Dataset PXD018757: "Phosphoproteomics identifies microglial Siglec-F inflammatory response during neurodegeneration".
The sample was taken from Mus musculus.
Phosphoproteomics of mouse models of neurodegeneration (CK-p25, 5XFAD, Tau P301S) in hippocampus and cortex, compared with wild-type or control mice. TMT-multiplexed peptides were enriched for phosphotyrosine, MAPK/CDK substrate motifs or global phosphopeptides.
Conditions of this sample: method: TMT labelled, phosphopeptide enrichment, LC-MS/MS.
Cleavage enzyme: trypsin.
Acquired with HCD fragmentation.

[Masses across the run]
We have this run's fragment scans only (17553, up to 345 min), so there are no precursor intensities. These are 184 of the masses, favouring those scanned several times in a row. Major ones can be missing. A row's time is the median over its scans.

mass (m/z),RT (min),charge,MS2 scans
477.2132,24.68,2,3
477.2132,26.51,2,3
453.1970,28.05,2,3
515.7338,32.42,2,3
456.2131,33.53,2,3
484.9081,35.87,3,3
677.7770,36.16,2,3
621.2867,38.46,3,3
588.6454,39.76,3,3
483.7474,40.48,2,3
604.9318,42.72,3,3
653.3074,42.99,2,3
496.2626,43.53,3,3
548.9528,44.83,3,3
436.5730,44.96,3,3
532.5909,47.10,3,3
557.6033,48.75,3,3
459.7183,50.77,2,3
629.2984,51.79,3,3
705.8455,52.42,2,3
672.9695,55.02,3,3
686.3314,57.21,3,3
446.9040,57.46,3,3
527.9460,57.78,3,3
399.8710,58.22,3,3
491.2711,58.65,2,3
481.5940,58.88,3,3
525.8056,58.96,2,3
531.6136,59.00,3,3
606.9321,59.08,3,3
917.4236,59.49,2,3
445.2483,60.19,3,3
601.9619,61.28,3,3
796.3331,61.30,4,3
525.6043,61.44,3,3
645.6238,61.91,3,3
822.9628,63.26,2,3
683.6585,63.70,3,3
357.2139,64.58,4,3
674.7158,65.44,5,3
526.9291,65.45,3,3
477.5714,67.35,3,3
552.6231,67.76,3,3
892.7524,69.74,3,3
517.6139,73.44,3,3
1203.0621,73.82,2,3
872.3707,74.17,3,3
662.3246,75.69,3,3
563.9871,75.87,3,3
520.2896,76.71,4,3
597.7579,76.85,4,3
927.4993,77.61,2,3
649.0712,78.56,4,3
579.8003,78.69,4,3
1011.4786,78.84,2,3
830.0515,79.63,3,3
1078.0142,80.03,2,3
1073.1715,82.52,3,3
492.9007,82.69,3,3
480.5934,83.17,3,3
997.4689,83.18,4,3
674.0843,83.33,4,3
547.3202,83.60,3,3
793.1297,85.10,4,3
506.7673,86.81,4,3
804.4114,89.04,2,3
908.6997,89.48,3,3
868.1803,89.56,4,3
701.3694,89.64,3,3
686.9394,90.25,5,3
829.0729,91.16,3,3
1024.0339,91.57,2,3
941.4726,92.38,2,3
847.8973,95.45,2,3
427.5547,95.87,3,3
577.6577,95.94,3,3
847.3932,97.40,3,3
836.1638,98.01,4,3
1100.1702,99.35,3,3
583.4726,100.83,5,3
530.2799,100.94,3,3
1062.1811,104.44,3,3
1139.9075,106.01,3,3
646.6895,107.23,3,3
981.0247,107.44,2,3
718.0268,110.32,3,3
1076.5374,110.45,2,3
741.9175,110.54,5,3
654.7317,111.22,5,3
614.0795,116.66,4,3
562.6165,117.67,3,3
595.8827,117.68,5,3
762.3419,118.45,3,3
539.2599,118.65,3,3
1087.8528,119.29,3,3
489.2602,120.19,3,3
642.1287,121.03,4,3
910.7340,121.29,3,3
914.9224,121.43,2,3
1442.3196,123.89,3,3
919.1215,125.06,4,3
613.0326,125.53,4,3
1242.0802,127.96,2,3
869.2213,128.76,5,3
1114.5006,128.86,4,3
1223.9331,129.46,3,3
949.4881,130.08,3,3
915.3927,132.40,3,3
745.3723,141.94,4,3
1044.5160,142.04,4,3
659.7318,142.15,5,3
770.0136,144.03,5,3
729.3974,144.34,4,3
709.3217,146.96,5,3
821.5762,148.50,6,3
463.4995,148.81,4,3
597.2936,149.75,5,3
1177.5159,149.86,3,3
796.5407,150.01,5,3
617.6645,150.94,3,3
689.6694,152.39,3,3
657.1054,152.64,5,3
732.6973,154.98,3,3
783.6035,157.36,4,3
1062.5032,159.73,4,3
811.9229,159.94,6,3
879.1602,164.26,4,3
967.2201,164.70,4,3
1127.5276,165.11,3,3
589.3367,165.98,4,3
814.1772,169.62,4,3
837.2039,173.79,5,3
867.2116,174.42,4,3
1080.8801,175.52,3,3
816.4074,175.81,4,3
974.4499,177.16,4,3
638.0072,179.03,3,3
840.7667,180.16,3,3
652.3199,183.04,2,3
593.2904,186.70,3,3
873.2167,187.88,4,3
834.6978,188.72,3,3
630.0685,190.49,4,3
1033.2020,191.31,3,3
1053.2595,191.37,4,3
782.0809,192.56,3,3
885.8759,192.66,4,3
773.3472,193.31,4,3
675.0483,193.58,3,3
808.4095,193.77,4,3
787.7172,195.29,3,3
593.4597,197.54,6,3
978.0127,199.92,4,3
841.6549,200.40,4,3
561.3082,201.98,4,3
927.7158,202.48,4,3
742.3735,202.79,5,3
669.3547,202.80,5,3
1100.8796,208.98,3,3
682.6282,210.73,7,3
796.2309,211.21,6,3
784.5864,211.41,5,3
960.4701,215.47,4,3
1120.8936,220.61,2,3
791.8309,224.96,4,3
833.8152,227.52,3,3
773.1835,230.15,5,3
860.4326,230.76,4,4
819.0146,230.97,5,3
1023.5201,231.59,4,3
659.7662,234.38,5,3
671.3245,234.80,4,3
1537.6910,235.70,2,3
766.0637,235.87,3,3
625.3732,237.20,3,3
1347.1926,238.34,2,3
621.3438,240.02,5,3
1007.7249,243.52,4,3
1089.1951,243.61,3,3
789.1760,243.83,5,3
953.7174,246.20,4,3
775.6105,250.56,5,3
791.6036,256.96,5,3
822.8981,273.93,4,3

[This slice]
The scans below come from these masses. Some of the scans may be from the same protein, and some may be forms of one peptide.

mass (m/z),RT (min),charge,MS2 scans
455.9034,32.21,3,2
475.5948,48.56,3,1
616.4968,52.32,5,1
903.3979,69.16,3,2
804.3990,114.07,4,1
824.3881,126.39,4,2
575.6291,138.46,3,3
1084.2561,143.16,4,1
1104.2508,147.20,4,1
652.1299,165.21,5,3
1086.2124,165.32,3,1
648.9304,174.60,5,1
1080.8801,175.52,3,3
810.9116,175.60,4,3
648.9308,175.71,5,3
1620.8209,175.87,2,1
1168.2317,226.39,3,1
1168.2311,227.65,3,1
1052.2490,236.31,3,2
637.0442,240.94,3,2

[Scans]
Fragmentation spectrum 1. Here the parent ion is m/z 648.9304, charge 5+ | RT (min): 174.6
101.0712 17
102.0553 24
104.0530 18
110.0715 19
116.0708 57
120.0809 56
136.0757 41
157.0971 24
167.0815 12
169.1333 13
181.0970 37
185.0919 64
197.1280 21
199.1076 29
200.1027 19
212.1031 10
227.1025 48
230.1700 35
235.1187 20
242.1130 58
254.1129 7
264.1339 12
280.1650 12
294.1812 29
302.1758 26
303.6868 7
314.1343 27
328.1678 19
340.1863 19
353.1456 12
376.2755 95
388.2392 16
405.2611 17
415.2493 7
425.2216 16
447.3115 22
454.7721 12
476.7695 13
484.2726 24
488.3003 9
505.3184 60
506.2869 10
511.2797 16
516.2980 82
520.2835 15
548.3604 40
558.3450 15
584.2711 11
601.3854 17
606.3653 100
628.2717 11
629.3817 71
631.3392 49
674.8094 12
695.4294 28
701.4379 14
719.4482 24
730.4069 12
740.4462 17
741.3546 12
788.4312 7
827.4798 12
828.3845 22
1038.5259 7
Ion assignments: {"y1": 116.0708, "b2": 388.2392, "b3": 516.2980, "b4": 629.3817, "b6": 827.4798, "y2-H2O": 185.0919, "y3-H2O": 242.1130, "a3": 488.3003, "a4": 601.3854, "internal PPV": 294.1812, "internal PVM": 328.1678, "internal PPVM": 425.2216, "internal PHTEY": 628.2717, "internal PHTEYI": 741.3546, "immonium Q": 101.0712, "immonium E": 102.0553, "immonium M": 104.0530, "immonium H": 110.0715, "immonium Y": 136.0757, "whole tag": 230.1700}
Candidate: (+229.16)-GTQLPTVS(+79.97)PSPPVMIPTVPHTEYIEGSP (speculative) / (+229.16)-GTQLPT(+79.97)VSPSPPVMIPTVPHTEYIEGSP (speculative) / (+229.16)-GTQLPTVSPSPPVMIPTVPHTEY(+79.97)IEGSP (speculative)

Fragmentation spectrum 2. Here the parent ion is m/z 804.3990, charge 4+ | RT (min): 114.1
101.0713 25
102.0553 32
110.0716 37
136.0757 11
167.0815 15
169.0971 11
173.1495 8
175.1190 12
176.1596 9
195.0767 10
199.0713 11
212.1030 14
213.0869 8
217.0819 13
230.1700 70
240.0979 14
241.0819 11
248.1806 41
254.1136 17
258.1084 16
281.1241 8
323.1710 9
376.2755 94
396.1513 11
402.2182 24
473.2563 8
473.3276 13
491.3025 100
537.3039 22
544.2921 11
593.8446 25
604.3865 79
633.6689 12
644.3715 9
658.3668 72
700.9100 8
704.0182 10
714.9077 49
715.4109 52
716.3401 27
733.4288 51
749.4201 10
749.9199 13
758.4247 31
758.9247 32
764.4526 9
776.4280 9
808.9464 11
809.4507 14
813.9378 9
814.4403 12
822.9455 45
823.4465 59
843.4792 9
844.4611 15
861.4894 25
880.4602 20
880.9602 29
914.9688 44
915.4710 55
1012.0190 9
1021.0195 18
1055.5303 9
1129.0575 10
Ion assignments: {"y1": 376.2755, "y2": 491.3025, "y3": 604.3865, "y4": 733.4288, "y5": 861.4894, "b2": 402.2182, "b3": 473.2563, "b4": 544.2921, "b6": 716.3401, "b7 2+": 537.3039, "b8 2+": 593.8446, "b9 2+": 658.3668, "b10 2+": 714.9077, "b11 2+": 758.4247, "b12 2+": 822.9455, "b13 2+": 880.4602, "y5-H2O": 843.4792, "y5-NH3": 844.4611, "b11-H2O 2+": 749.4201, "b12-H2O 2+": 813.9378, "b14-H3PO4 2+": 914.9688, "internal SE-H2O": 199.0713, "internal PN": 212.1030, "internal SE": 217.0819, "internal EQ-H2O": 240.0979, "internal EQ": 258.1084, "immonium Q": 101.0713, "immonium E": 102.0553, "whole tag": 230.1700, "b10 2+ 13C": 715.4109, "b11-H2O 2+ 13C": 749.9199, "b11 2+ 13C": 758.9247, "b12-H2O 2+ 13C": 814.4403, "b12 2+ 13C": 823.4465, "b13 2+ 13C": 880.9602, "b14-H3PO4 2+ 13C": 915.4710}
Candidate: (+229.16)-GDAAGDK(+229.16)LELSEDS(+79.97)PNSEQELDK(+229.16) (good)

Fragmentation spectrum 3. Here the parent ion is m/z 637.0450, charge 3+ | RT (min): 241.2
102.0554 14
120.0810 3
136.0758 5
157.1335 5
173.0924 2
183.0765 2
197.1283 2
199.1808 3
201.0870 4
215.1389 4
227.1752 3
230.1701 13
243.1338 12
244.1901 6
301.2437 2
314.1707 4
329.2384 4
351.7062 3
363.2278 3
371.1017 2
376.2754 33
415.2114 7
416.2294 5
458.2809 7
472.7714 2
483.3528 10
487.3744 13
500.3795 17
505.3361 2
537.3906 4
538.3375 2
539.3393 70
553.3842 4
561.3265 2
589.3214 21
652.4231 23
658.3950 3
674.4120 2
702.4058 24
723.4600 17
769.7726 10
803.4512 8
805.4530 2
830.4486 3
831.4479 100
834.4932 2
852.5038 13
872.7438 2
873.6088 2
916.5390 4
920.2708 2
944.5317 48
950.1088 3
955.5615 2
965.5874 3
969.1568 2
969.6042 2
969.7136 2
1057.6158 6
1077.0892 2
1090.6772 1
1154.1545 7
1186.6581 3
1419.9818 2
Ion assignments: {"y1": 376.2754, "y2": 539.3393, "y3": 652.4231, "y4": 723.4600, "y5": 852.5038, "y6": 965.5874, "b1": 329.2384, "b2": 458.2809, "b3": 589.3214, "b4": 702.4058, "b5": 831.4479, "b6": 944.5317, "b7": 1057.6158, "b8": 1186.6581, "y5-H2O": 834.4932, "a1": 301.2437, "a3": 561.3265, "a4": 674.4120, "a5": 803.4512, "a6": 916.5390, "internal EA-CO": 173.0924, "internal EA-H2O": 183.0765, "internal II-CO": 199.1808, "internal EA": 201.0870, "internal LE-CO": 215.1389, "internal II": 227.1752, "internal LE": 243.1338, "internal IEA": 314.1707, "immonium E": 102.0554, "immonium Y": 136.0758, "whole tag": 230.1701}
Candidate: (+229.16)-VEMLEIIEAIYK(+229.16) (firm)

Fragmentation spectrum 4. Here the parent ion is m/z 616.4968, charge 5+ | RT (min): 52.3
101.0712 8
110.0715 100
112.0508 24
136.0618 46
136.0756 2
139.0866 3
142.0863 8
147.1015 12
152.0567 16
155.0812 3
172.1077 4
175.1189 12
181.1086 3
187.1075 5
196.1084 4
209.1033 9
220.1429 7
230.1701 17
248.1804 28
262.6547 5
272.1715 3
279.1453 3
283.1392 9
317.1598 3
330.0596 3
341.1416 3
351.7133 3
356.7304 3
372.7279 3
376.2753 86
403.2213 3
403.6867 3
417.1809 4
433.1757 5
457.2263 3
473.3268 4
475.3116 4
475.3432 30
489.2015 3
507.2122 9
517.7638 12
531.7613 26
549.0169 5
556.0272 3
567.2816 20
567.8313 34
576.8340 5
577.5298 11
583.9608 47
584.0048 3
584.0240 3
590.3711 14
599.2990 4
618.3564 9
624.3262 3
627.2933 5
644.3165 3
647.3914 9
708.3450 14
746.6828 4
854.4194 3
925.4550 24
Ion assignments: {"y1": 376.2753, "y2": 475.3432, "y3": 590.3711, "y4": 647.3914, "y5 2+": 372.7279, "b3": 624.3262, "b5": 854.4194, "b6": 925.4550, "b7 2+": 531.7613, "b8 2+": 567.2816, "b10 2+": 644.3165, "b11 2+": 708.3450, "internal PG": 155.0812, "internal AH-CO": 181.1086, "internal AH": 209.1033, "internal PGQ": 283.1392, "immonium Q": 101.0712, "immonium H": 110.0715, "whole tag": 230.1701}
Candidate: (+229.16)-HQEETAHAPGQPLHC(+57.02)STGS(+79.97)PGDVK(+229.16) (fair) / (+229.16)-HQEETAHAPGQPLHC(+57.02)S(+79.97)TGSPGDVK(+229.16) (speculative) / (+229.16)-HQEETAHAPGQPLHC(+57.02)ST(+79.97)GSPGDVK(+229.16) (speculative)

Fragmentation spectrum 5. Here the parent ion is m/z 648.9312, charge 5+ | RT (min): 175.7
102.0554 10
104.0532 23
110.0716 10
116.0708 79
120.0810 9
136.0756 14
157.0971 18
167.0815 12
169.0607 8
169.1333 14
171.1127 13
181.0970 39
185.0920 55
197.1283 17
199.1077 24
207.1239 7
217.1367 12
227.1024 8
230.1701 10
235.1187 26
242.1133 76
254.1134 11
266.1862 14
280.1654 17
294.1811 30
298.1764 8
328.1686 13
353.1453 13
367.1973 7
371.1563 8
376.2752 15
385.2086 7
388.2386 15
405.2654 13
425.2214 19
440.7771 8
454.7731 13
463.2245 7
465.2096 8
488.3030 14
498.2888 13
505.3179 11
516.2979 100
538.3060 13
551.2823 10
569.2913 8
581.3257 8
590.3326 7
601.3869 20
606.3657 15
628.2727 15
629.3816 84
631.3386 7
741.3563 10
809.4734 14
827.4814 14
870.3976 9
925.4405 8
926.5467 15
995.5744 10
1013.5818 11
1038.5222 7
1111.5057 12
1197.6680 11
Ion assignments: {"y1": 116.0708, "b2": 388.2386, "b3": 516.2979, "b4": 629.3816, "b6": 827.4814, "b7": 926.5467, "b8": 1013.5818, "b10": 1197.6680, "y2-H3PO4": 185.0920, "y3-H3PO4": 242.1133, "y4-H3PO4": 371.1563, "y10-H3PO4": 1111.5057, "b3-H2O": 498.2888, "b6-H2O": 809.4734, "b8-H2O": 995.5744, "a3": 488.3030, "a4": 601.3869, "internal PV-CO": 169.1333, "internal PT-CO": 171.1127, "internal PT-H2O": 181.0970, "internal PV": 197.1283, "internal PT": 199.1077, "internal PH-CO": 207.1239, "internal PH": 235.1187, "internal PTV-H2O": 280.1654, "internal PPV": 294.1811, "internal PTV": 298.1764, "internal PVM": 328.1686, "internal PTVS": 385.2086, "internal PPVM": 425.2214, "internal PHTE": 465.2096, "internal PPVMI": 538.3060, "internal PTVSPS": 569.2913, "internal PHTEY": 628.2727, "internal PHTEYI": 741.3563, "immonium E": 102.0554, "immonium M": 104.0532, "immonium H": 110.0716, "immonium Y": 136.0756, "whole tag": 230.1701}
Candidate: (+229.16)-GTQLPTVSPSPPVMIPTVPHTEYIEGS(+79.97)P (fair) / (+229.16)-GTQLPTVSPS(+79.97)PPVMIPTVPHTEYIEGSP (speculative)

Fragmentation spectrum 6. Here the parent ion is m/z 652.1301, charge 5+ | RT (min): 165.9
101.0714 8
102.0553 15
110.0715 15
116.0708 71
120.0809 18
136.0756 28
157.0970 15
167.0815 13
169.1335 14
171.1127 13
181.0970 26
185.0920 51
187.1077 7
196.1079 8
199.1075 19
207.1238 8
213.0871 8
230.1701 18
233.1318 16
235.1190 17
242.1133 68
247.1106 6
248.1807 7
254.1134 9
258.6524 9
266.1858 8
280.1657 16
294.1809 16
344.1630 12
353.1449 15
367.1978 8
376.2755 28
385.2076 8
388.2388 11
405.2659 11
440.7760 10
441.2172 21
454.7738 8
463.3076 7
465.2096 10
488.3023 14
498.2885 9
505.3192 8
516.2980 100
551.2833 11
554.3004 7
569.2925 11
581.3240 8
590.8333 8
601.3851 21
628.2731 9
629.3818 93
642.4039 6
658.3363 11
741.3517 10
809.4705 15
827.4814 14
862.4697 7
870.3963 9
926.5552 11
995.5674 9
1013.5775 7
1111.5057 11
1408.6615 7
Ion assignments: {"y1": 116.0708, "b2": 388.2388, "b3": 516.2980, "b4": 629.3818, "b6": 827.4814, "b7": 926.5552, "b8": 1013.5775, "y2-H3PO4": 185.0920, "y3-H3PO4": 242.1133, "y10-H3PO4": 1111.5057, "y13-H3PO4": 1408.6615, "b3-H2O": 498.2885, "b6-H2O": 809.4705, "b8-H2O": 995.5674, "a3": 488.3023, "a4": 601.3851, "internal PT-CO": 171.1127, "internal PT-H2O": 181.0970, "internal VS": 187.1077, "internal PT": 199.1075, "internal PH-CO": 207.1238, "internal PH": 235.1190, "internal VM(+15.99)": 247.1106, "internal PPV": 294.1809, "internal PVM(+15.99)": 344.1630, "internal PTVS": 385.2076, "internal PPVM(+15.99)": 441.2172, "internal PHTE": 465.2096, "internal PPVM(+15.99)I": 554.3004, "internal PTVSPS": 569.2925, "internal PHTEY": 628.2731, "internal PHTEYI": 741.3517, "immonium Q": 101.0714, "immonium E": 102.0553, "immonium H": 110.0715, "immonium Y": 136.0756, "whole tag": 230.1701}
Candidate: (+229.16)-GTQLPTVSPSPPVM(+15.99)IPTVPHTEYIEGS(+79.97)P (tentative) / (+229.16)-GTQLPTVSPS(+79.97)PPVM(+15.99)IPTVPHTEYIEGSP (speculative) / (+229.16)-GTQLPTVS(+79.97)PSPPVM(+15.99)IPTVPHTEYIEGSP (speculative)

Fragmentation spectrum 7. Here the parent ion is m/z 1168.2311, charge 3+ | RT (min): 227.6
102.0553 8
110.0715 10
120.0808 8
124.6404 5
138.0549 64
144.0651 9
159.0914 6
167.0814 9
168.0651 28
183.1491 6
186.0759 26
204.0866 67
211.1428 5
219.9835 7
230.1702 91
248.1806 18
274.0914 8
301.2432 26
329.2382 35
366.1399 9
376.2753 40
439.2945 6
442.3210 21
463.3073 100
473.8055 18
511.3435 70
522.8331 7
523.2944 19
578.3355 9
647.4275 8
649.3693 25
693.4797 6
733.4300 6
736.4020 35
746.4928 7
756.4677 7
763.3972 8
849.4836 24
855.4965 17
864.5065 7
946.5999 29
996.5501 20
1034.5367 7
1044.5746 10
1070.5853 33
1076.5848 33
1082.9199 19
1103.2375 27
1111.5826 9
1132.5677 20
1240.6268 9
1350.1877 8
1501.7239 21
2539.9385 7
Ion assignments: {"y1": 376.2753, "y2": 463.3073, "y3": 578.3355, "y16 2+": 1034.5367, "y18 2+": 1111.5826, "b1": 329.2382, "a1": 301.2432, "immonium E": 102.0553, "immonium F": 120.0808, "whole tag": 230.1702}
Candidate: (+229.16)-VFAT(+79.97)DRDS(+79.97)GPNGRLTYSLQQLSEDSK(+229.16) (speculative) / (+229.16)-VFATDRDS(+79.97)GPNGRLTYS(+79.97)LQQLSEDSK(+229.16) (speculative) / (+229.16)-VFATDRDS(+79.97)GPNGRLT(+79.97)YSLQQLSEDSK(+229.16) (speculative) / (+229.16)-VFATDRDS(+79.97)GPNGRLTYSLQQLS(+79.97)EDSK(+229.16) (speculative)

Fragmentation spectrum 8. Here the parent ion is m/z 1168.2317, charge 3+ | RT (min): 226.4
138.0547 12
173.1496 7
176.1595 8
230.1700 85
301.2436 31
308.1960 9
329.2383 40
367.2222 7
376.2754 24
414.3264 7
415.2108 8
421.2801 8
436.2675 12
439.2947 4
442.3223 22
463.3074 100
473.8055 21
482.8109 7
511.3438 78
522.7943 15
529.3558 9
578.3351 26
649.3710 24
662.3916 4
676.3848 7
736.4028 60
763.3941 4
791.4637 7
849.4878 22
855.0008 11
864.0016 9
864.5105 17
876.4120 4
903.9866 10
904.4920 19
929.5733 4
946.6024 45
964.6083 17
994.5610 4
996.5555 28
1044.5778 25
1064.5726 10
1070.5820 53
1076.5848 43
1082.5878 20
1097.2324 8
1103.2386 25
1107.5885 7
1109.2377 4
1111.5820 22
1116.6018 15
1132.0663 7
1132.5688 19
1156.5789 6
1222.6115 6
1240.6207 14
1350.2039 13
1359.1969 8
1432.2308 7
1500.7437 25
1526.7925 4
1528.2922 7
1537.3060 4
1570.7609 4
Ion assignments: {"y1": 376.2754, "y2": 463.3074, "y3": 578.3351, "y11": 1526.7925, "y18 2+": 1111.5820, "b1": 329.2383, "a1": 301.2436, "whole tag": 230.1700}
Candidate: (+229.16)-VFAT(+79.97)DRDS(+79.97)GPNGRLTYSLQQLSEDSK(+229.16) (tentative) / (+229.16)-VFAT(+79.97)DRDSGPNGRLT(+79.97)YSLQQLSEDSK(+229.16) (speculative)

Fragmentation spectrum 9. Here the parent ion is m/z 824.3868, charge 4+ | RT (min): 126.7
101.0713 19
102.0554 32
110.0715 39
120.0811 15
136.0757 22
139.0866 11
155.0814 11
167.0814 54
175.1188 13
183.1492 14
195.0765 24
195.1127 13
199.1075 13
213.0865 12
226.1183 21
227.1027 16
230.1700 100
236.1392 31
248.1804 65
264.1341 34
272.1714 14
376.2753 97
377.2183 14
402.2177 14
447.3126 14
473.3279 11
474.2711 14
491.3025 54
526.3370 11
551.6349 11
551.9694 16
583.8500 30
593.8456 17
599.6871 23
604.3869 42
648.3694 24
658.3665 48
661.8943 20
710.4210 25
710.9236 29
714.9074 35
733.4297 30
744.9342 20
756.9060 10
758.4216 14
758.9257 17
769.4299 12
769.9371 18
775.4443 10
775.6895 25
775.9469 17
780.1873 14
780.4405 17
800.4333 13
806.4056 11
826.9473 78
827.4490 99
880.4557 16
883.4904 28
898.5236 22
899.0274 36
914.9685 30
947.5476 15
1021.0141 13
Relative to scan 2, this peptide measures about 79.95 Da heavier. Recurring here: that scan's b9 2+, b10 2+, b11 2+, b13 2+, y1, y2, y3 and y4.
Ion assignments: {"y1": 376.2753, "y2": 491.3025, "y3": 604.3869, "y4": 733.4297, "b2": 402.2177, "b8 2+": 593.8456, "b9 2+": 658.3665, "b10 2+": 714.9074, "b11 2+": 758.4216, "b13 2+": 880.4557, "y2-NH3": 474.2711, "b14-H3PO4 2+": 914.9685, "immonium Q": 101.0713, "immonium E": 102.0554, "whole tag": 230.1700, "b11 2+ 13C": 758.9257}
Candidate: (+229.16)-GDAAGDK(+229.16)LELSEDS(+79.97)PNS(+79.97)EQELDK(+229.16) (good)

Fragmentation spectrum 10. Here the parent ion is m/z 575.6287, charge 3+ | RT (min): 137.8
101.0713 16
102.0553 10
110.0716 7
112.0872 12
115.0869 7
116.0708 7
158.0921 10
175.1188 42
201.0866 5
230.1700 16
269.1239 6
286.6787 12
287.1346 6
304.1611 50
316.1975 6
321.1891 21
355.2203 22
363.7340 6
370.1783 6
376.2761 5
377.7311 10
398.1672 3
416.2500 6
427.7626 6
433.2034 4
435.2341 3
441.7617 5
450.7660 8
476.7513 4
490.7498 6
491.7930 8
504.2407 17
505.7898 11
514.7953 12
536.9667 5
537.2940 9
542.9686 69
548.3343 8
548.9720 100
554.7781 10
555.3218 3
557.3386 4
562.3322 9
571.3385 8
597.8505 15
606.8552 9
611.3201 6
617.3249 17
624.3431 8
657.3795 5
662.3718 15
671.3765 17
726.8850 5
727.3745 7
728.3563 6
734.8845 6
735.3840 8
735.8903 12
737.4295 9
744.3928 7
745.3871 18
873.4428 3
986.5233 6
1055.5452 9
Ion assignments: {"y1": 175.1188, "y2": 304.1611, "y3": 433.2034, "y4": 504.2407, "y5": 617.3249, "y6": 745.3871, "y7": 873.4428, "y8": 986.5233, "b1": 416.2500, "b2 2+": 286.6787, "b3 2+": 370.1783, "b5 2+": 490.7498, "b6 2+": 554.7781, "b7 2+": 611.3201, "y1-NH3": 158.0921, "y2-NH3": 287.1346, "y6-H2O": 727.3745, "y6-NH3": 728.3563, "y9-H3PO4": 1055.5452, "b2-NH3": 555.3218, "b3-H3PO4 2+": 321.1891, "b4-H3PO4 2+": 377.7311, "b5-H3PO4 2+": 441.7617, "b6-H3PO4 2+": 505.7898, "b7-H3PO4 2+": 562.3322, "b8-H3PO4 2+": 597.8505, "b9-H3PO4 2+": 662.3718, "prec-H3PO4 3+": 542.9686, "internal AE": 201.0866, "immonium Q": 101.0713, "immonium E": 102.0553, "immonium R-NH3": 112.0872, "whole tag": 230.1700}
Candidate: (+229.16)-WRS(+79.97)LQQLAEER (firm)

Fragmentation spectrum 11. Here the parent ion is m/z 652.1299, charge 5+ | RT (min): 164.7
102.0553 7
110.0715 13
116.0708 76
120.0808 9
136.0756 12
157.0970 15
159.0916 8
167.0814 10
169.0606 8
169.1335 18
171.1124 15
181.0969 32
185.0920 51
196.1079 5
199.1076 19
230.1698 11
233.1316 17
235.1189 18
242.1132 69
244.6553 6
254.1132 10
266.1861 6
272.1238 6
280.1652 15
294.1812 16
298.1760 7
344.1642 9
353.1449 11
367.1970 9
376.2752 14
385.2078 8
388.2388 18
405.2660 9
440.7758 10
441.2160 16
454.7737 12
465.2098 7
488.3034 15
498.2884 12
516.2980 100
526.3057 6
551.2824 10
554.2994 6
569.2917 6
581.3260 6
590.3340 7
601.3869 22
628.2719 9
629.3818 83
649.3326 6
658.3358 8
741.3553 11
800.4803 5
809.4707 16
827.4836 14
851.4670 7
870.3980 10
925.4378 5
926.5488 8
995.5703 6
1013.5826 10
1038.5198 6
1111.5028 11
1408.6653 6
Ion assignments: {"y1": 116.0708, "b2": 388.2388, "b3": 516.2980, "b4": 629.3818, "b6": 827.4836, "b7": 926.5488, "b8": 1013.5826, "y2-H2O": 185.0920, "y3-H2O": 242.1132, "y10-H2O": 1111.5028, "y13-H2O": 1408.6653, "b3-H2O": 498.2884, "b6-H2O": 809.4707, "b8-H2O": 995.5703, "a3": 488.3034, "a4": 601.3869, "internal PT-CO": 171.1124, "internal PT-H2O": 181.0969, "internal PT": 199.1076, "internal PH": 235.1189, "internal PTV-H2O": 280.1652, "internal PPV": 294.1812, "internal PTV": 298.1760, "internal PVM(+15.99)": 344.1642, "internal PTVS": 385.2078, "internal PPVM(+15.99)": 441.2160, "internal PHTE": 465.2098, "internal PPVM(+15.99)I": 554.2994, "internal PHTEY": 628.2719, "internal PHTEYI": 741.3553, "immonium E": 102.0553, "immonium H": 110.0715, "immonium Y": 136.0756, "whole tag": 230.1698}
Candidate: (+229.16)-GTQLPTVSPS(+79.97)PPVM(+15.99)IPTVPHTEYIEGSP (tentative) / (+229.16)-GTQLPTVSPSPPVM(+15.99)IPTVPHTEYIEGS(+79.97)P (speculative) / (+229.16)-GTQLPTVS(+79.97)PSPPVM(+15.99)IPTVPHTEYIEGSP (speculative)

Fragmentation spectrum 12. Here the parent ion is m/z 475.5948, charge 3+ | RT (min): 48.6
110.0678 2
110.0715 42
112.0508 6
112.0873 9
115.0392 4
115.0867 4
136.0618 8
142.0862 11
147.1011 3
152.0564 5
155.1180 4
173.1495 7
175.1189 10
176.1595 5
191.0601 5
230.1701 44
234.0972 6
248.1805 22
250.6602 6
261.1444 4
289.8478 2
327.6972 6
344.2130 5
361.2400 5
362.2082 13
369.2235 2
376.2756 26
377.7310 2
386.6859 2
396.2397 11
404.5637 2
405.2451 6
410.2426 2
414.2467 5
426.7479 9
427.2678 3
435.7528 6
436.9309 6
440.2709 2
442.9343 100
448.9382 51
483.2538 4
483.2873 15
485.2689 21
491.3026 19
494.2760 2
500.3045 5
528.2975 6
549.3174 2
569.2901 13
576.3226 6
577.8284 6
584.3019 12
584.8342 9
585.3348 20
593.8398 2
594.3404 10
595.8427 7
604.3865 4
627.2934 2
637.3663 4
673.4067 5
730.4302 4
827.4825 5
Ion assignments: {"y1": 376.2756, "y2": 491.3026, "y3": 604.3865, "b1": 344.2130, "b2 2+": 250.6602, "b4 2+": 327.6972, "y4-H3PO4": 673.4067, "y5-H3PO4": 730.4302, "y6-H3PO4": 827.4825, "y6-H3PO4 2+": 414.2467, "b2-NH3": 483.2873, "b4-NH3": 637.3663, "b5-H3PO4 2+": 362.2082, "prec-H3PO4 3+": 442.9343, "immonium R-NH3": 112.0873, "whole tag": 230.1701}
Candidate: (+229.16)-NRPGS(+79.97)LDK(+229.16) (firm)

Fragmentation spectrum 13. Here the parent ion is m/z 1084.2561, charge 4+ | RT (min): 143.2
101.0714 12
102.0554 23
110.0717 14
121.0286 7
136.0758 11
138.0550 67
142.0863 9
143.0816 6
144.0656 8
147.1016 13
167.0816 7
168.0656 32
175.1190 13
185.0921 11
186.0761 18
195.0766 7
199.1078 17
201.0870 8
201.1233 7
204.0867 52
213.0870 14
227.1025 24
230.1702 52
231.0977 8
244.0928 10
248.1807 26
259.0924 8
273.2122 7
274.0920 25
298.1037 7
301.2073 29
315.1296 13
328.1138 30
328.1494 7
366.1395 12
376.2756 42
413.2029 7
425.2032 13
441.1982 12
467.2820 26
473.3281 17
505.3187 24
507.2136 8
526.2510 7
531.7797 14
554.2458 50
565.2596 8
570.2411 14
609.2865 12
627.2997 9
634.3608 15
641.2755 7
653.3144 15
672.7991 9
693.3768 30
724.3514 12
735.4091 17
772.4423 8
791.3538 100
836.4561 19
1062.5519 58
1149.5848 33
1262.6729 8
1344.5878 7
Ion assignments: {"y1": 376.2756, "y2": 505.3187, "y3": 634.3608, "y4": 735.4091, "y5": 836.4561, "y7": 1062.5519, "y7 2+": 531.7797, "y8": 1149.5848, "y9": 1262.6729, "b1": 301.2073, "b3": 565.2596, "b5": 791.3538, "b10": 1344.5878, "b3-H3PO4": 467.2820, "b5-H3PO4": 693.3768, "a1": 273.2122, "internal AQD": 315.1296, "internal PDD": 328.1138, "internal PTE": 328.1494, "internal EPPT": 425.2032, "internal PDDL": 441.1982, "internal PPTEE": 554.2458, "internal PDDLE": 570.2411, "internal PTEEVA": 627.2997, "internal PDDLEA": 641.2755, "internal PPTEEV": 653.3144, "immonium Q": 101.0714, "immonium E": 102.0554, "whole tag": 230.1702}
Candidate: (+229.16)-APS(+79.97)PEPPTEEVAAETNSTPDDLEAQDALSPETTEEK(+229.16) (good)

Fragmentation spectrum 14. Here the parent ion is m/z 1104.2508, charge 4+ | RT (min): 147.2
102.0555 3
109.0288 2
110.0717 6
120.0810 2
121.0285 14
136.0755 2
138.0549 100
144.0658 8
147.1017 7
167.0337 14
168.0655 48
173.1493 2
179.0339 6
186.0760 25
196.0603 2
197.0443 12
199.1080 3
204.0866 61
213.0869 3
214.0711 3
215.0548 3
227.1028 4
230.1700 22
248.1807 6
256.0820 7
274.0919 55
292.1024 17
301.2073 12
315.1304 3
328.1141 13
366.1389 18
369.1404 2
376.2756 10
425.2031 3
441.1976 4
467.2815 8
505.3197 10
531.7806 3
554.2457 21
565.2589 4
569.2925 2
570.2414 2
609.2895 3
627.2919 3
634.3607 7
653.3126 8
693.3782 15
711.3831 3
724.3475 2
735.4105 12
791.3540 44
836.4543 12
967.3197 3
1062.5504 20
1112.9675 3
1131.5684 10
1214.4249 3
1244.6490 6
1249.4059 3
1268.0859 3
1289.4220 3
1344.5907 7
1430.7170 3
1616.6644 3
Compared with scan 13, this peptide measures about 79.98 Da heavier. Recurring here: scan 13's b10, y1, y2, y3, y4, y5, y7 and y7 2+.
Ion assignments: {"y1": 376.2756, "y2": 505.3197, "y3": 634.3607, "y4": 735.4105, "y5": 836.4543, "y7": 1062.5504, "y7 2+": 531.7806, "b1": 301.2073, "b3": 565.2589, "b5": 791.3540, "b10": 1344.5907, "y8-H3PO4": 1131.5684, "y9-H3PO4": 1244.6490, "y11-H3PO4": 1430.7170, "b3-H3PO4": 467.2815, "b5-H3PO4": 693.3782, "internal AQD": 315.1304, "internal PDD": 328.1141, "internal EPPT": 425.2031, "internal PDDL": 441.1976, "internal PPTEE": 554.2457, "internal PDDLE": 570.2414, "internal PPTEEV": 653.3126, "immonium E": 102.0555, "whole tag": 230.1700}
Candidate: (+229.16)-APS(+79.97)PEPPTEEVAAETNSTPDDLEAQDALS(+79.97)PETTEEK(+229.16) (good)

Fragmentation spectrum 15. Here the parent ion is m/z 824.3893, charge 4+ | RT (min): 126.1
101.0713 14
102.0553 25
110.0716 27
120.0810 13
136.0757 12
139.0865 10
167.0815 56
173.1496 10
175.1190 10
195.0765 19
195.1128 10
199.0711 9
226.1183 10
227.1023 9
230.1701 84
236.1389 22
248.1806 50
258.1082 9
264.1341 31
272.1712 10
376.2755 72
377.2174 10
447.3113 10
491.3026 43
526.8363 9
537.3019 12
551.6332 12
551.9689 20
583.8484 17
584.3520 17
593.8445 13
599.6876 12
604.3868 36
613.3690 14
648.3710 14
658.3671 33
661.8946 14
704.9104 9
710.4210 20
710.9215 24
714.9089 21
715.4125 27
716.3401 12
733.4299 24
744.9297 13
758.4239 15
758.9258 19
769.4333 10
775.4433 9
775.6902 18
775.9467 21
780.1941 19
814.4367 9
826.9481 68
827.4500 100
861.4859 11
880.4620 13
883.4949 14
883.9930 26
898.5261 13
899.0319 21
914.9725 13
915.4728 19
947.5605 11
Same precursor as scan 9. Shared peaks include scan 9's b9 2+, b10 2+, b11 2+, b13 2+, y1, y2, y3 and y4.
Ion assignments: {"y1": 376.2755, "y2": 491.3026, "y3": 604.3868, "y4": 733.4299, "y5": 861.4859, "b6": 716.3401, "b7 2+": 537.3019, "b8 2+": 593.8445, "b9 2+": 658.3671, "b10 2+": 714.9089, "b11 2+": 758.4239, "b13 2+": 880.4620, "y4-H2O": 715.4125, "b12-NH3 2+": 814.4367, "b14-H3PO4 2+": 914.9725, "internal DAA": 258.1082, "immonium Q": 101.0713, "immonium E": 102.0553, "whole tag": 230.1701, "b11 2+ 13C": 758.9258, "b14-H3PO4 2+ 13C": 915.4728}
Candidate: (+229.16)-GDAAGDK(+229.16)LELSEDS(+79.97)PNS(+79.97)EQELDK(+229.16) (good)

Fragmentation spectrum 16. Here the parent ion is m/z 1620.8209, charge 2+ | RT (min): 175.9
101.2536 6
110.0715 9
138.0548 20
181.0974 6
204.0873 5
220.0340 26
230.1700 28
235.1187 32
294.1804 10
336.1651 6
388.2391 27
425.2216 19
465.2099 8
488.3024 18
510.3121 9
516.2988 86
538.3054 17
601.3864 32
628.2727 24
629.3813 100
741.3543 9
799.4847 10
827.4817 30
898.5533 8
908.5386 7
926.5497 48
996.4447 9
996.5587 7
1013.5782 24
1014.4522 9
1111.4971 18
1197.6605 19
Ion assignments: {"b2": 388.2391, "b3": 516.2988, "b4": 629.3813, "b6": 827.4817, "b7": 926.5497, "b8": 1013.5782, "b10": 1197.6605, "y9-H3PO4": 1014.4522, "y10-H3PO4": 1111.4971, "b7-H2O": 908.5386, "b8-NH3": 996.5587, "a3": 488.3024, "a4": 601.3864, "a6": 799.4847, "a7": 898.5533, "internal PH": 235.1187, "internal PPV": 294.1804, "internal PHT": 336.1651, "internal PPVM": 425.2216, "internal PHTE": 465.2099, "internal PPVMI": 538.3054, "internal PHTEY": 628.2727, "internal PHTEYI": 741.3543, "immonium H": 110.0715, "whole tag": 230.1700}
Candidate: (+229.16)-GTQLPTVSPSPPVMIPTVPHTEYIEGS(+79.97)P (fair) / (+229.16)-GTQLPTVSPSPPVMIPTVPHT(+79.97)EYIEGSP (speculative)

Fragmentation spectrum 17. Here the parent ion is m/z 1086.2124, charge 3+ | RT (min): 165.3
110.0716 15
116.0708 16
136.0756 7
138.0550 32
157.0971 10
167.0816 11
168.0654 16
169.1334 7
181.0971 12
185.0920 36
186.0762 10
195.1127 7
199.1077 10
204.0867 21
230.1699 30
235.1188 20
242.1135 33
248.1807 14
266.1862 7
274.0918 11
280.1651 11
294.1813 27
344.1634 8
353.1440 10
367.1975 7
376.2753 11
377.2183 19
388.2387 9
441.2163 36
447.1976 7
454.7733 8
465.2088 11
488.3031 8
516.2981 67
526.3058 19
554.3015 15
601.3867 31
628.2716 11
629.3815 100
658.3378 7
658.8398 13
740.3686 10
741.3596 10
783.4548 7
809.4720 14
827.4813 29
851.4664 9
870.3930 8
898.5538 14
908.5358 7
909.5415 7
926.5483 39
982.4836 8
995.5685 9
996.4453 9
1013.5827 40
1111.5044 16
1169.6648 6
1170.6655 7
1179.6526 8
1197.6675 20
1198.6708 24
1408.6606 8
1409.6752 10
Ion assignments: {"y1": 116.0708, "b2": 388.2387, "b3": 516.2981, "b4": 629.3815, "b6": 827.4813, "b7": 926.5483, "b8": 1013.5827, "b10": 1197.6675, "y2-H3PO4": 185.0920, "y3-H3PO4": 242.1135, "y10-H3PO4": 1111.5044, "b6-H2O": 809.4720, "b7-H2O": 908.5358, "b8-H2O": 995.5685, "b10-H2O": 1179.6526, "a3": 488.3031, "a4": 601.3867, "a7": 898.5538, "a10": 1169.6648, "internal PT-H2O": 181.0971, "internal PP": 195.1127, "internal PT": 199.1077, "internal PH": 235.1188, "internal PPV": 294.1813, "internal PVM(+15.99)": 344.1634, "internal PPVM(+15.99)": 441.2163, "internal PHTE": 465.2088, "internal PPVM(+15.99)I": 554.3015, "internal PHTEY": 628.2716, "internal PHTEYI": 741.3596, "immonium H": 110.0716, "immonium Y": 136.0756, "whole tag": 230.1699, "b7-H2O 13C": 909.5415, "a10 13C": 1170.6655, "b10 13C": 1198.6708}
Candidate: (+229.16)-GTQLPTVSPSPPVM(+15.99)IPTVPHTEYIEGS(+79.97)P (fair) / (+229.16)-GTQLPTVSPSPPVM(+15.99)IPTVPHT(+79.97)EYIEGSP (speculative)

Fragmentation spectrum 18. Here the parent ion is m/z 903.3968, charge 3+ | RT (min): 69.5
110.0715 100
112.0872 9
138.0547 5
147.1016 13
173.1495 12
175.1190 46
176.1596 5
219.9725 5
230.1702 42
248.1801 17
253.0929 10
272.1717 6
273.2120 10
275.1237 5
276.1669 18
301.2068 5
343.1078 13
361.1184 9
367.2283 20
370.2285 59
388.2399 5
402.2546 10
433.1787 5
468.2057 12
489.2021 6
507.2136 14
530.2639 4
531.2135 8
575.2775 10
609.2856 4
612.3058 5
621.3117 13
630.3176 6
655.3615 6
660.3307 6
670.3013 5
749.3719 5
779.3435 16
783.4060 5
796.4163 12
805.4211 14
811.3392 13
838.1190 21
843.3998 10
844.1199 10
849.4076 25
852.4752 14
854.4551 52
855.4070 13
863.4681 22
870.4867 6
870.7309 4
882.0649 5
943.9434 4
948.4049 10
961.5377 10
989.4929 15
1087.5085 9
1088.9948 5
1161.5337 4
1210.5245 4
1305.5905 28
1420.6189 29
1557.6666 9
Ion assignments: {"y1": 175.1190, "y15 2+": 811.3392, "b1": 301.2068, "b2": 468.2057, "b5": 749.3719, "b9": 1087.5085, "b11 2+": 670.3013, "y6-CH4SO": 660.3307, "y9-CH4SO": 989.4929, "y11-CH4SO": 1161.5337, "y13-CH4SO": 1305.5905, "y14-CH4SO": 1420.6189, "y15-CH4SO": 1557.6666, "y15-CH4SO 2+": 779.3435, "b2-H3PO4": 370.2285, "b8-H3PO4": 852.4752, "b11-H3PO4 2+": 621.3117, "b18-H3PO4 2+": 943.9434, "a1": 273.2120, "prec-H3PO4 3+": 870.7309, "prec-CH4SO 3+": 882.0649, "immonium H": 110.0715, "immonium R-NH3": 112.0872, "whole tag": 230.1702}
Candidate: (+229.16)-AS(+79.97)PALGSGHHDGSGDSLEM(+15.99)SSLDR (good)

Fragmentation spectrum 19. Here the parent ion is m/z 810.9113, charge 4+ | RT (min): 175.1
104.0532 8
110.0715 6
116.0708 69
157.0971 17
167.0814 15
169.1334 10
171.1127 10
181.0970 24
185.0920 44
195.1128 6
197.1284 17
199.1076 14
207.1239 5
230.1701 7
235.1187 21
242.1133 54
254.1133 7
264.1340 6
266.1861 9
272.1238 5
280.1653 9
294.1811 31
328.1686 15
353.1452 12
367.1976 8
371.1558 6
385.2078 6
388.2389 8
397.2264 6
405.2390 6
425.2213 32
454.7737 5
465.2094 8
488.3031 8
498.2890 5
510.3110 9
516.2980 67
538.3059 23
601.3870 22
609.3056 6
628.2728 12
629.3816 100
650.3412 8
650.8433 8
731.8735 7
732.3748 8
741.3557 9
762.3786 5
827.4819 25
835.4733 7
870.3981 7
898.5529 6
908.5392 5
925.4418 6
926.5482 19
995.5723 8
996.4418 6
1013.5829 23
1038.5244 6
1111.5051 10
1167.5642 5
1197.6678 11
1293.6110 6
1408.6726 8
Ion assignments: {"y1": 116.0708, "b2": 388.2389, "b3": 516.2980, "b4": 629.3816, "b6": 827.4819, "b7": 926.5482, "b8": 1013.5829, "b10": 1197.6678, "y2-H3PO4": 185.0920, "y3-H3PO4": 242.1133, "y4-H3PO4": 371.1558, "y10-H3PO4": 1111.5051, "y13-H3PO4": 1408.6726, "b3-H2O": 498.2890, "b7-H2O": 908.5392, "b8-H2O": 995.5723, "a3": 488.3031, "a4": 601.3870, "a7": 898.5529, "internal PV-CO": 169.1334, "internal PT-CO": 171.1127, "internal PT-H2O": 181.0970, "internal PP": 195.1128, "internal PV": 197.1284, "internal PT": 199.1076, "internal PH-CO": 207.1239, "internal PH": 235.1187, "internal SPS-H2O": 254.1133, "internal SPS": 272.1238, "internal PPV": 294.1811, "internal PVM": 328.1686, "internal PTVS": 385.2078, "internal PPVM": 425.2213, "internal PHTE": 465.2094, "internal PPVMI": 538.3059, "internal PSPPVM": 609.3056, "internal PHTEY": 628.2728, "internal PHTEYI": 741.3557, "immonium M": 104.0532, "immonium H": 110.0715, "whole tag": 230.1701}
Candidate: (+229.16)-GTQLPTVSPSPPVMIPTVPHTEYIEGS(+79.97)P (good)

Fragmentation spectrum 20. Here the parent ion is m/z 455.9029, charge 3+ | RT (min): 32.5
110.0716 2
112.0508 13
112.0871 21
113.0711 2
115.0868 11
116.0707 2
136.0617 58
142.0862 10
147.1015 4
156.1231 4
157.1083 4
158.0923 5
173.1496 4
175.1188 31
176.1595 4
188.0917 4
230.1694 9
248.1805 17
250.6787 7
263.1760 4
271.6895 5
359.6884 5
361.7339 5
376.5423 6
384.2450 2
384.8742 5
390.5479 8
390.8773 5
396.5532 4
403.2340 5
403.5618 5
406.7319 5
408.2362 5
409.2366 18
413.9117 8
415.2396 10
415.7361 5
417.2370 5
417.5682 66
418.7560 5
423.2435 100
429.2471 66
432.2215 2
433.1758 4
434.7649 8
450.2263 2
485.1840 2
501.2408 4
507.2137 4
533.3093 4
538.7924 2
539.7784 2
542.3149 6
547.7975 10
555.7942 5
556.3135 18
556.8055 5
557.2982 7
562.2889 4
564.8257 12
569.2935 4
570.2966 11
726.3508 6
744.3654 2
Ion assignments: {"y1": 175.1188, "y3": 432.2215, "b2 2+": 271.6895, "b4 2+": 384.2450, "y1-H2O": 157.1083, "y1-NH3": 158.0923, "y4-H3PO4": 501.2408, "y6-H3PO4": 726.3508, "b2-NH3 2+": 263.1760, "b5-H3PO4 2+": 418.7560, "prec-H3PO4 3+": 423.2435, "prec-NH3 3+": 450.2263, "immonium R-NH3": 112.0871, "whole tag": 230.1694}
Candidate: (+229.16)-RRPQS(+79.97)QER (firm)

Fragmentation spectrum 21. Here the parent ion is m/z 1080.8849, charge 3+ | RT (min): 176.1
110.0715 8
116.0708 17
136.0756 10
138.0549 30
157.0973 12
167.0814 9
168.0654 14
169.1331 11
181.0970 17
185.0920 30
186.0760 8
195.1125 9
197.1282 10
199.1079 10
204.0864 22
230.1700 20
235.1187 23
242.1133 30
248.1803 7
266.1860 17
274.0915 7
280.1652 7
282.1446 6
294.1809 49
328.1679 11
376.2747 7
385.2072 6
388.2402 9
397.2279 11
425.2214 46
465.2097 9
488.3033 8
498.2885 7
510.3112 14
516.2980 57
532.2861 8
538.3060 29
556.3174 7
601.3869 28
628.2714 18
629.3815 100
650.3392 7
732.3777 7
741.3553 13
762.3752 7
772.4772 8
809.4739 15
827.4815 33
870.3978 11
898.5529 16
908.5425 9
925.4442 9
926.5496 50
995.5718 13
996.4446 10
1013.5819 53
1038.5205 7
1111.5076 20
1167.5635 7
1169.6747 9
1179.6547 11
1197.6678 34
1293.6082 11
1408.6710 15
The same neutral mass as scan 19, in a different charge state. Shared peaks include that scan's b2, b3, b4, b6, b7, b8, b10 and y1.
Ion assignments: {"y1": 116.0708, "b2": 388.2402, "b3": 516.2980, "b4": 629.3815, "b6": 827.4815, "b7": 926.5496, "b8": 1013.5819, "b10": 1197.6678, "y2-H3PO4": 185.0920, "y3-H3PO4": 242.1133, "y10-H3PO4": 1111.5076, "y13-H3PO4": 1408.6710, "b3-H2O": 498.2885, "b6-H2O": 809.4739, "b7-H2O": 908.5425, "b8-H2O": 995.5718, "b10-H2O": 1179.6547, "a3": 488.3033, "a4": 601.3869, "a7": 898.5529, "a10": 1169.6747, "internal PV-CO": 169.1331, "internal PT-H2O": 181.0970, "internal PP": 195.1125, "internal PV": 197.1282, "internal PT": 199.1079, "internal PH": 235.1187, "internal PSP": 282.1446, "internal PPV": 294.1809, "internal PVM": 328.1679, "internal PTVS": 385.2072, "internal PPVM": 425.2214, "internal PHTE": 465.2097, "internal PTVPH": 532.2861, "internal PPVMI": 538.3060, "internal PHTEY": 628.2714, "internal PHTEYI": 741.3553, "immonium H": 110.0715, "immonium Y": 136.0756, "whole tag": 230.1700}
Candidate: (+229.16)-GTQLPTVSPSPPVMIPTVPHTEYIEGS(+79.97)P (fair) / (+229.16)-GTQLPTVSPSPPVMIPTVPHT(+79.97)EYIEGSP (speculative)

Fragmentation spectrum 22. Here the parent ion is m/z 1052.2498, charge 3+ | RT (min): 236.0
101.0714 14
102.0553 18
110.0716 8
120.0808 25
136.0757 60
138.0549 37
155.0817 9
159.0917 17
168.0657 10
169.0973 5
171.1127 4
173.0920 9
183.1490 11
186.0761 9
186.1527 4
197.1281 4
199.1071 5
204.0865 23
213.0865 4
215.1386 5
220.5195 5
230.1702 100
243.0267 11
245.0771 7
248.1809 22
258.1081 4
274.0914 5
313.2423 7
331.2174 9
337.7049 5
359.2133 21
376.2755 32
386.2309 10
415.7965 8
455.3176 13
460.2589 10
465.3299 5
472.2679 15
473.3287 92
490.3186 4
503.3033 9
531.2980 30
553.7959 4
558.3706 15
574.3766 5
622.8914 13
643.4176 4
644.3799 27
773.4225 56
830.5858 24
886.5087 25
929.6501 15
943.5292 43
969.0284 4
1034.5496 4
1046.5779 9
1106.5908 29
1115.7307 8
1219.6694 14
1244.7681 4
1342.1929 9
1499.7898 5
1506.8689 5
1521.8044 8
Ion assignments: {"y1": 376.2755, "y2": 473.3287, "y3": 830.5858, "y3 2+": 415.7965, "y4": 929.6501, "y4 2+": 465.3299, "y5": 1115.7307, "y5 2+": 558.3706, "y6": 1244.7681, "y6 2+": 622.8914, "y8": 1506.8689, "b1": 359.2133, "b2": 460.2589, "b3": 531.2980, "b4": 644.3799, "b5": 773.4225, "b6": 886.5087, "b7": 943.5292, "b8": 1106.5908, "b9": 1219.6694, "y2-H2O": 455.3176, "a1": 331.2174, "a3": 503.3033, "prec-NH3 3+": 1046.5779, "internal TA-H2O": 155.0817, "internal LG": 171.1127, "internal TA": 173.0920, "internal LT-H2O": 197.1281, "internal LT": 215.1386, "internal DE": 245.0771, "internal EQ": 258.1081, "immonium Q": 101.0714, "immonium E": 102.0553, "immonium F": 120.0808, "immonium Y": 136.0757, "immonium W": 159.0917, "whole tag": 230.1702}
Candidate: (+229.16)-ETAIELGYLTAEQFDEWVK(+229.16)PK(+229.16) (firm)

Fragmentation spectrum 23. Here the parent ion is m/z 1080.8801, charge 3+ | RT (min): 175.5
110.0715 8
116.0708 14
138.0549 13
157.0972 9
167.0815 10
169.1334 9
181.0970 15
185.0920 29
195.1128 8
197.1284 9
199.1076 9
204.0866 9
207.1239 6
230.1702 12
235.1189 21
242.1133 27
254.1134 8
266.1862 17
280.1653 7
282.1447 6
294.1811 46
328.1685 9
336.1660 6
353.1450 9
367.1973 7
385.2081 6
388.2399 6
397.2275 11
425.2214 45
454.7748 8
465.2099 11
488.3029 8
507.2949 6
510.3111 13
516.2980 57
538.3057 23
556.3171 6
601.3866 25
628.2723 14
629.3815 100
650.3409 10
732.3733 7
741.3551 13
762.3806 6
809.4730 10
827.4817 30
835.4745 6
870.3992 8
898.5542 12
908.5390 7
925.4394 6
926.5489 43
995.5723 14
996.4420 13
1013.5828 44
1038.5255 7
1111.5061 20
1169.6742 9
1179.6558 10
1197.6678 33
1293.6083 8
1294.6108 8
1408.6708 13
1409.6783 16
Same neutral mass as scan 19, at another charge and at about the same time. The peaks in common include scan 19's b2, b3, b4, b6, b7, b8, b10 and y1.
Ion assignments: {"y1": 116.0708, "b2": 388.2399, "b3": 516.2980, "b4": 629.3815, "b6": 827.4817, "b7": 926.5489, "b8": 1013.5828, "b10": 1197.6678, "y2-H3PO4": 185.0920, "y3-H3PO4": 242.1133, "y10-H3PO4": 1111.5061, "y13-H3PO4": 1408.6708, "b6-H2O": 809.4730, "b7-H2O": 908.5390, "b8-H2O": 995.5723, "b10-H2O": 1179.6558, "a3": 488.3029, "a4": 601.3866, "a7": 898.5542, "a10": 1169.6742, "internal PV-CO": 169.1334, "internal PT-H2O": 181.0970, "internal PP": 195.1128, "internal PV": 197.1284, "internal PT": 199.1076, "internal PH-CO": 207.1239, "internal PH": 235.1189, "internal PSP": 282.1447, "internal PPV": 294.1811, "internal PVM": 328.1685, "internal PHT": 336.1660, "internal PTVS": 385.2081, "internal PPVM": 425.2214, "internal PHTE": 465.2099, "internal PPVMI": 538.3057, "internal PHTEY": 628.2723, "internal PHTEYI": 741.3551, "immonium H": 110.0715, "whole tag": 230.1702, "y13-H3PO4 13C": 1409.6783}
Candidate: (+229.16)-GTQLPTVSPSPPVMIPTVPHTEYIEGS(+79.97)P (fair) / (+229.16)-GTQLPTVSPSPPVMIPTVPHT(+79.97)EYIEGSP (speculative)

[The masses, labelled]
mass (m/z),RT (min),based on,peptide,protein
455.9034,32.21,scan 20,(+229.16)-RRPQS(+79.97)QER,Map6
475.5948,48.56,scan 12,(+229.16)-NRPGS(+79.97)LDK(+229.16),Skt
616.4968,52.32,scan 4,(+229.16)-HQEETAHAPGQPLHC(+57.02)STGS(+79.97)PGDVK(+229.16) (site uncertain),Skt
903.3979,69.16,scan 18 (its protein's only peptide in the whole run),(+229.16)-AS(+79.97)PALGSGHHDGSGDSLEM(+15.99)SSLDR,Tomm70 (rests on one peptide)
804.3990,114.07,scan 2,(+229.16)-GDAAGDK(+229.16)LELSEDS(+79.97)PNSEQELDK(+229.16),Skt
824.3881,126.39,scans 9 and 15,(+229.16)-GDAAGDK(+229.16)LELSEDS(+79.97)PNS(+79.97)EQELDK(+229.16),Skt
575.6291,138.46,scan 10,(+229.16)-WRS(+79.97)LQQLAEER,Sptan1
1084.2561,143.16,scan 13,(+229.16)-APS(+79.97)PEPPTEEVAAETNSTPDDLEAQDALSPETTEEK(+229.16),Nckipsd
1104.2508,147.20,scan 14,(+229.16)-APS(+79.97)PEPPTEEVAAETNSTPDDLEAQDALS(+79.97)PETTEEK(+229.16),Nckipsd
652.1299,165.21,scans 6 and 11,(+229.16)-GTQLPTVSPSPPVM(+15.99)IPTVPHTEYIEGS(+79.97)P (site uncertain),Map6
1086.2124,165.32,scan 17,(+229.16)-GTQLPTVSPSPPVM(+15.99)IPTVPHTEYIEGS(+79.97)P (site uncertain),Map6
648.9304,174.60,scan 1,(+229.16)-GTQLPTVS(+79.97)PSPPVMIPTVPHTEYIEGSP (only a guess),"Map6, if the peptide is right"
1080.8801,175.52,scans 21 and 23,(+229.16)-GTQLPTVSPSPPVMIPTVPHTEYIEGS(+79.97)P (site uncertain),Map6
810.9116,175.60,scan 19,(+229.16)-GTQLPTVSPSPPVMIPTVPHTEYIEGS(+79.97)P,Map6
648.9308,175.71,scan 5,(+229.16)-GTQLPTVSPSPPVMIPTVPHTEYIEGS(+79.97)P (site uncertain),Map6
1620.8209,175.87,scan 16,(+229.16)-GTQLPTVSPSPPVMIPTVPHTEYIEGS(+79.97)P (site uncertain),Map6
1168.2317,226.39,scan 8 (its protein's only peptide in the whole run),(+229.16)-VFAT(+79.97)DRDS(+79.97)GPNGRLTYSLQQLSEDSK(+229.16) (only a guess),"Dchs1, if the peptide is right (rests on one peptide)"
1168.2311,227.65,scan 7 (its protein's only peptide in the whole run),(+229.16)-VFAT(+79.97)DRDS(+79.97)GPNGRLTYSLQQLSEDSK(+229.16) (only a guess),"Dchs1, if the peptide is right (rests on one peptide)"
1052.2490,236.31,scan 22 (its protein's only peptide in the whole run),(+229.16)-ETAIELGYLTAEQFDEWVK(+229.16)PK(+229.16),Fh (rests on one peptide)
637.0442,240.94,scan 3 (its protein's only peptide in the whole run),(+229.16)-VEMLEIIEAIYK(+229.16),Vsnl1 (rests on one peptide)

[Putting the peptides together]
- Scans 2, 4, 9, 12 and 15: 3 peptides of Sickle tail protein (Skt, A2AQ25). These scans cover residues 851-874, 1022-1044 and 1758-1765 of its 1946 residues.
- Scans 5, 6, 11, 16, 17, 19, 20, 21 and 23: 2 peptides of Microtubule-associated protein 6 (Map6, Q7TSJ2). These scans cover residues 194-201 and 879-906 of its 906 residues. Scan 1 may belong here too.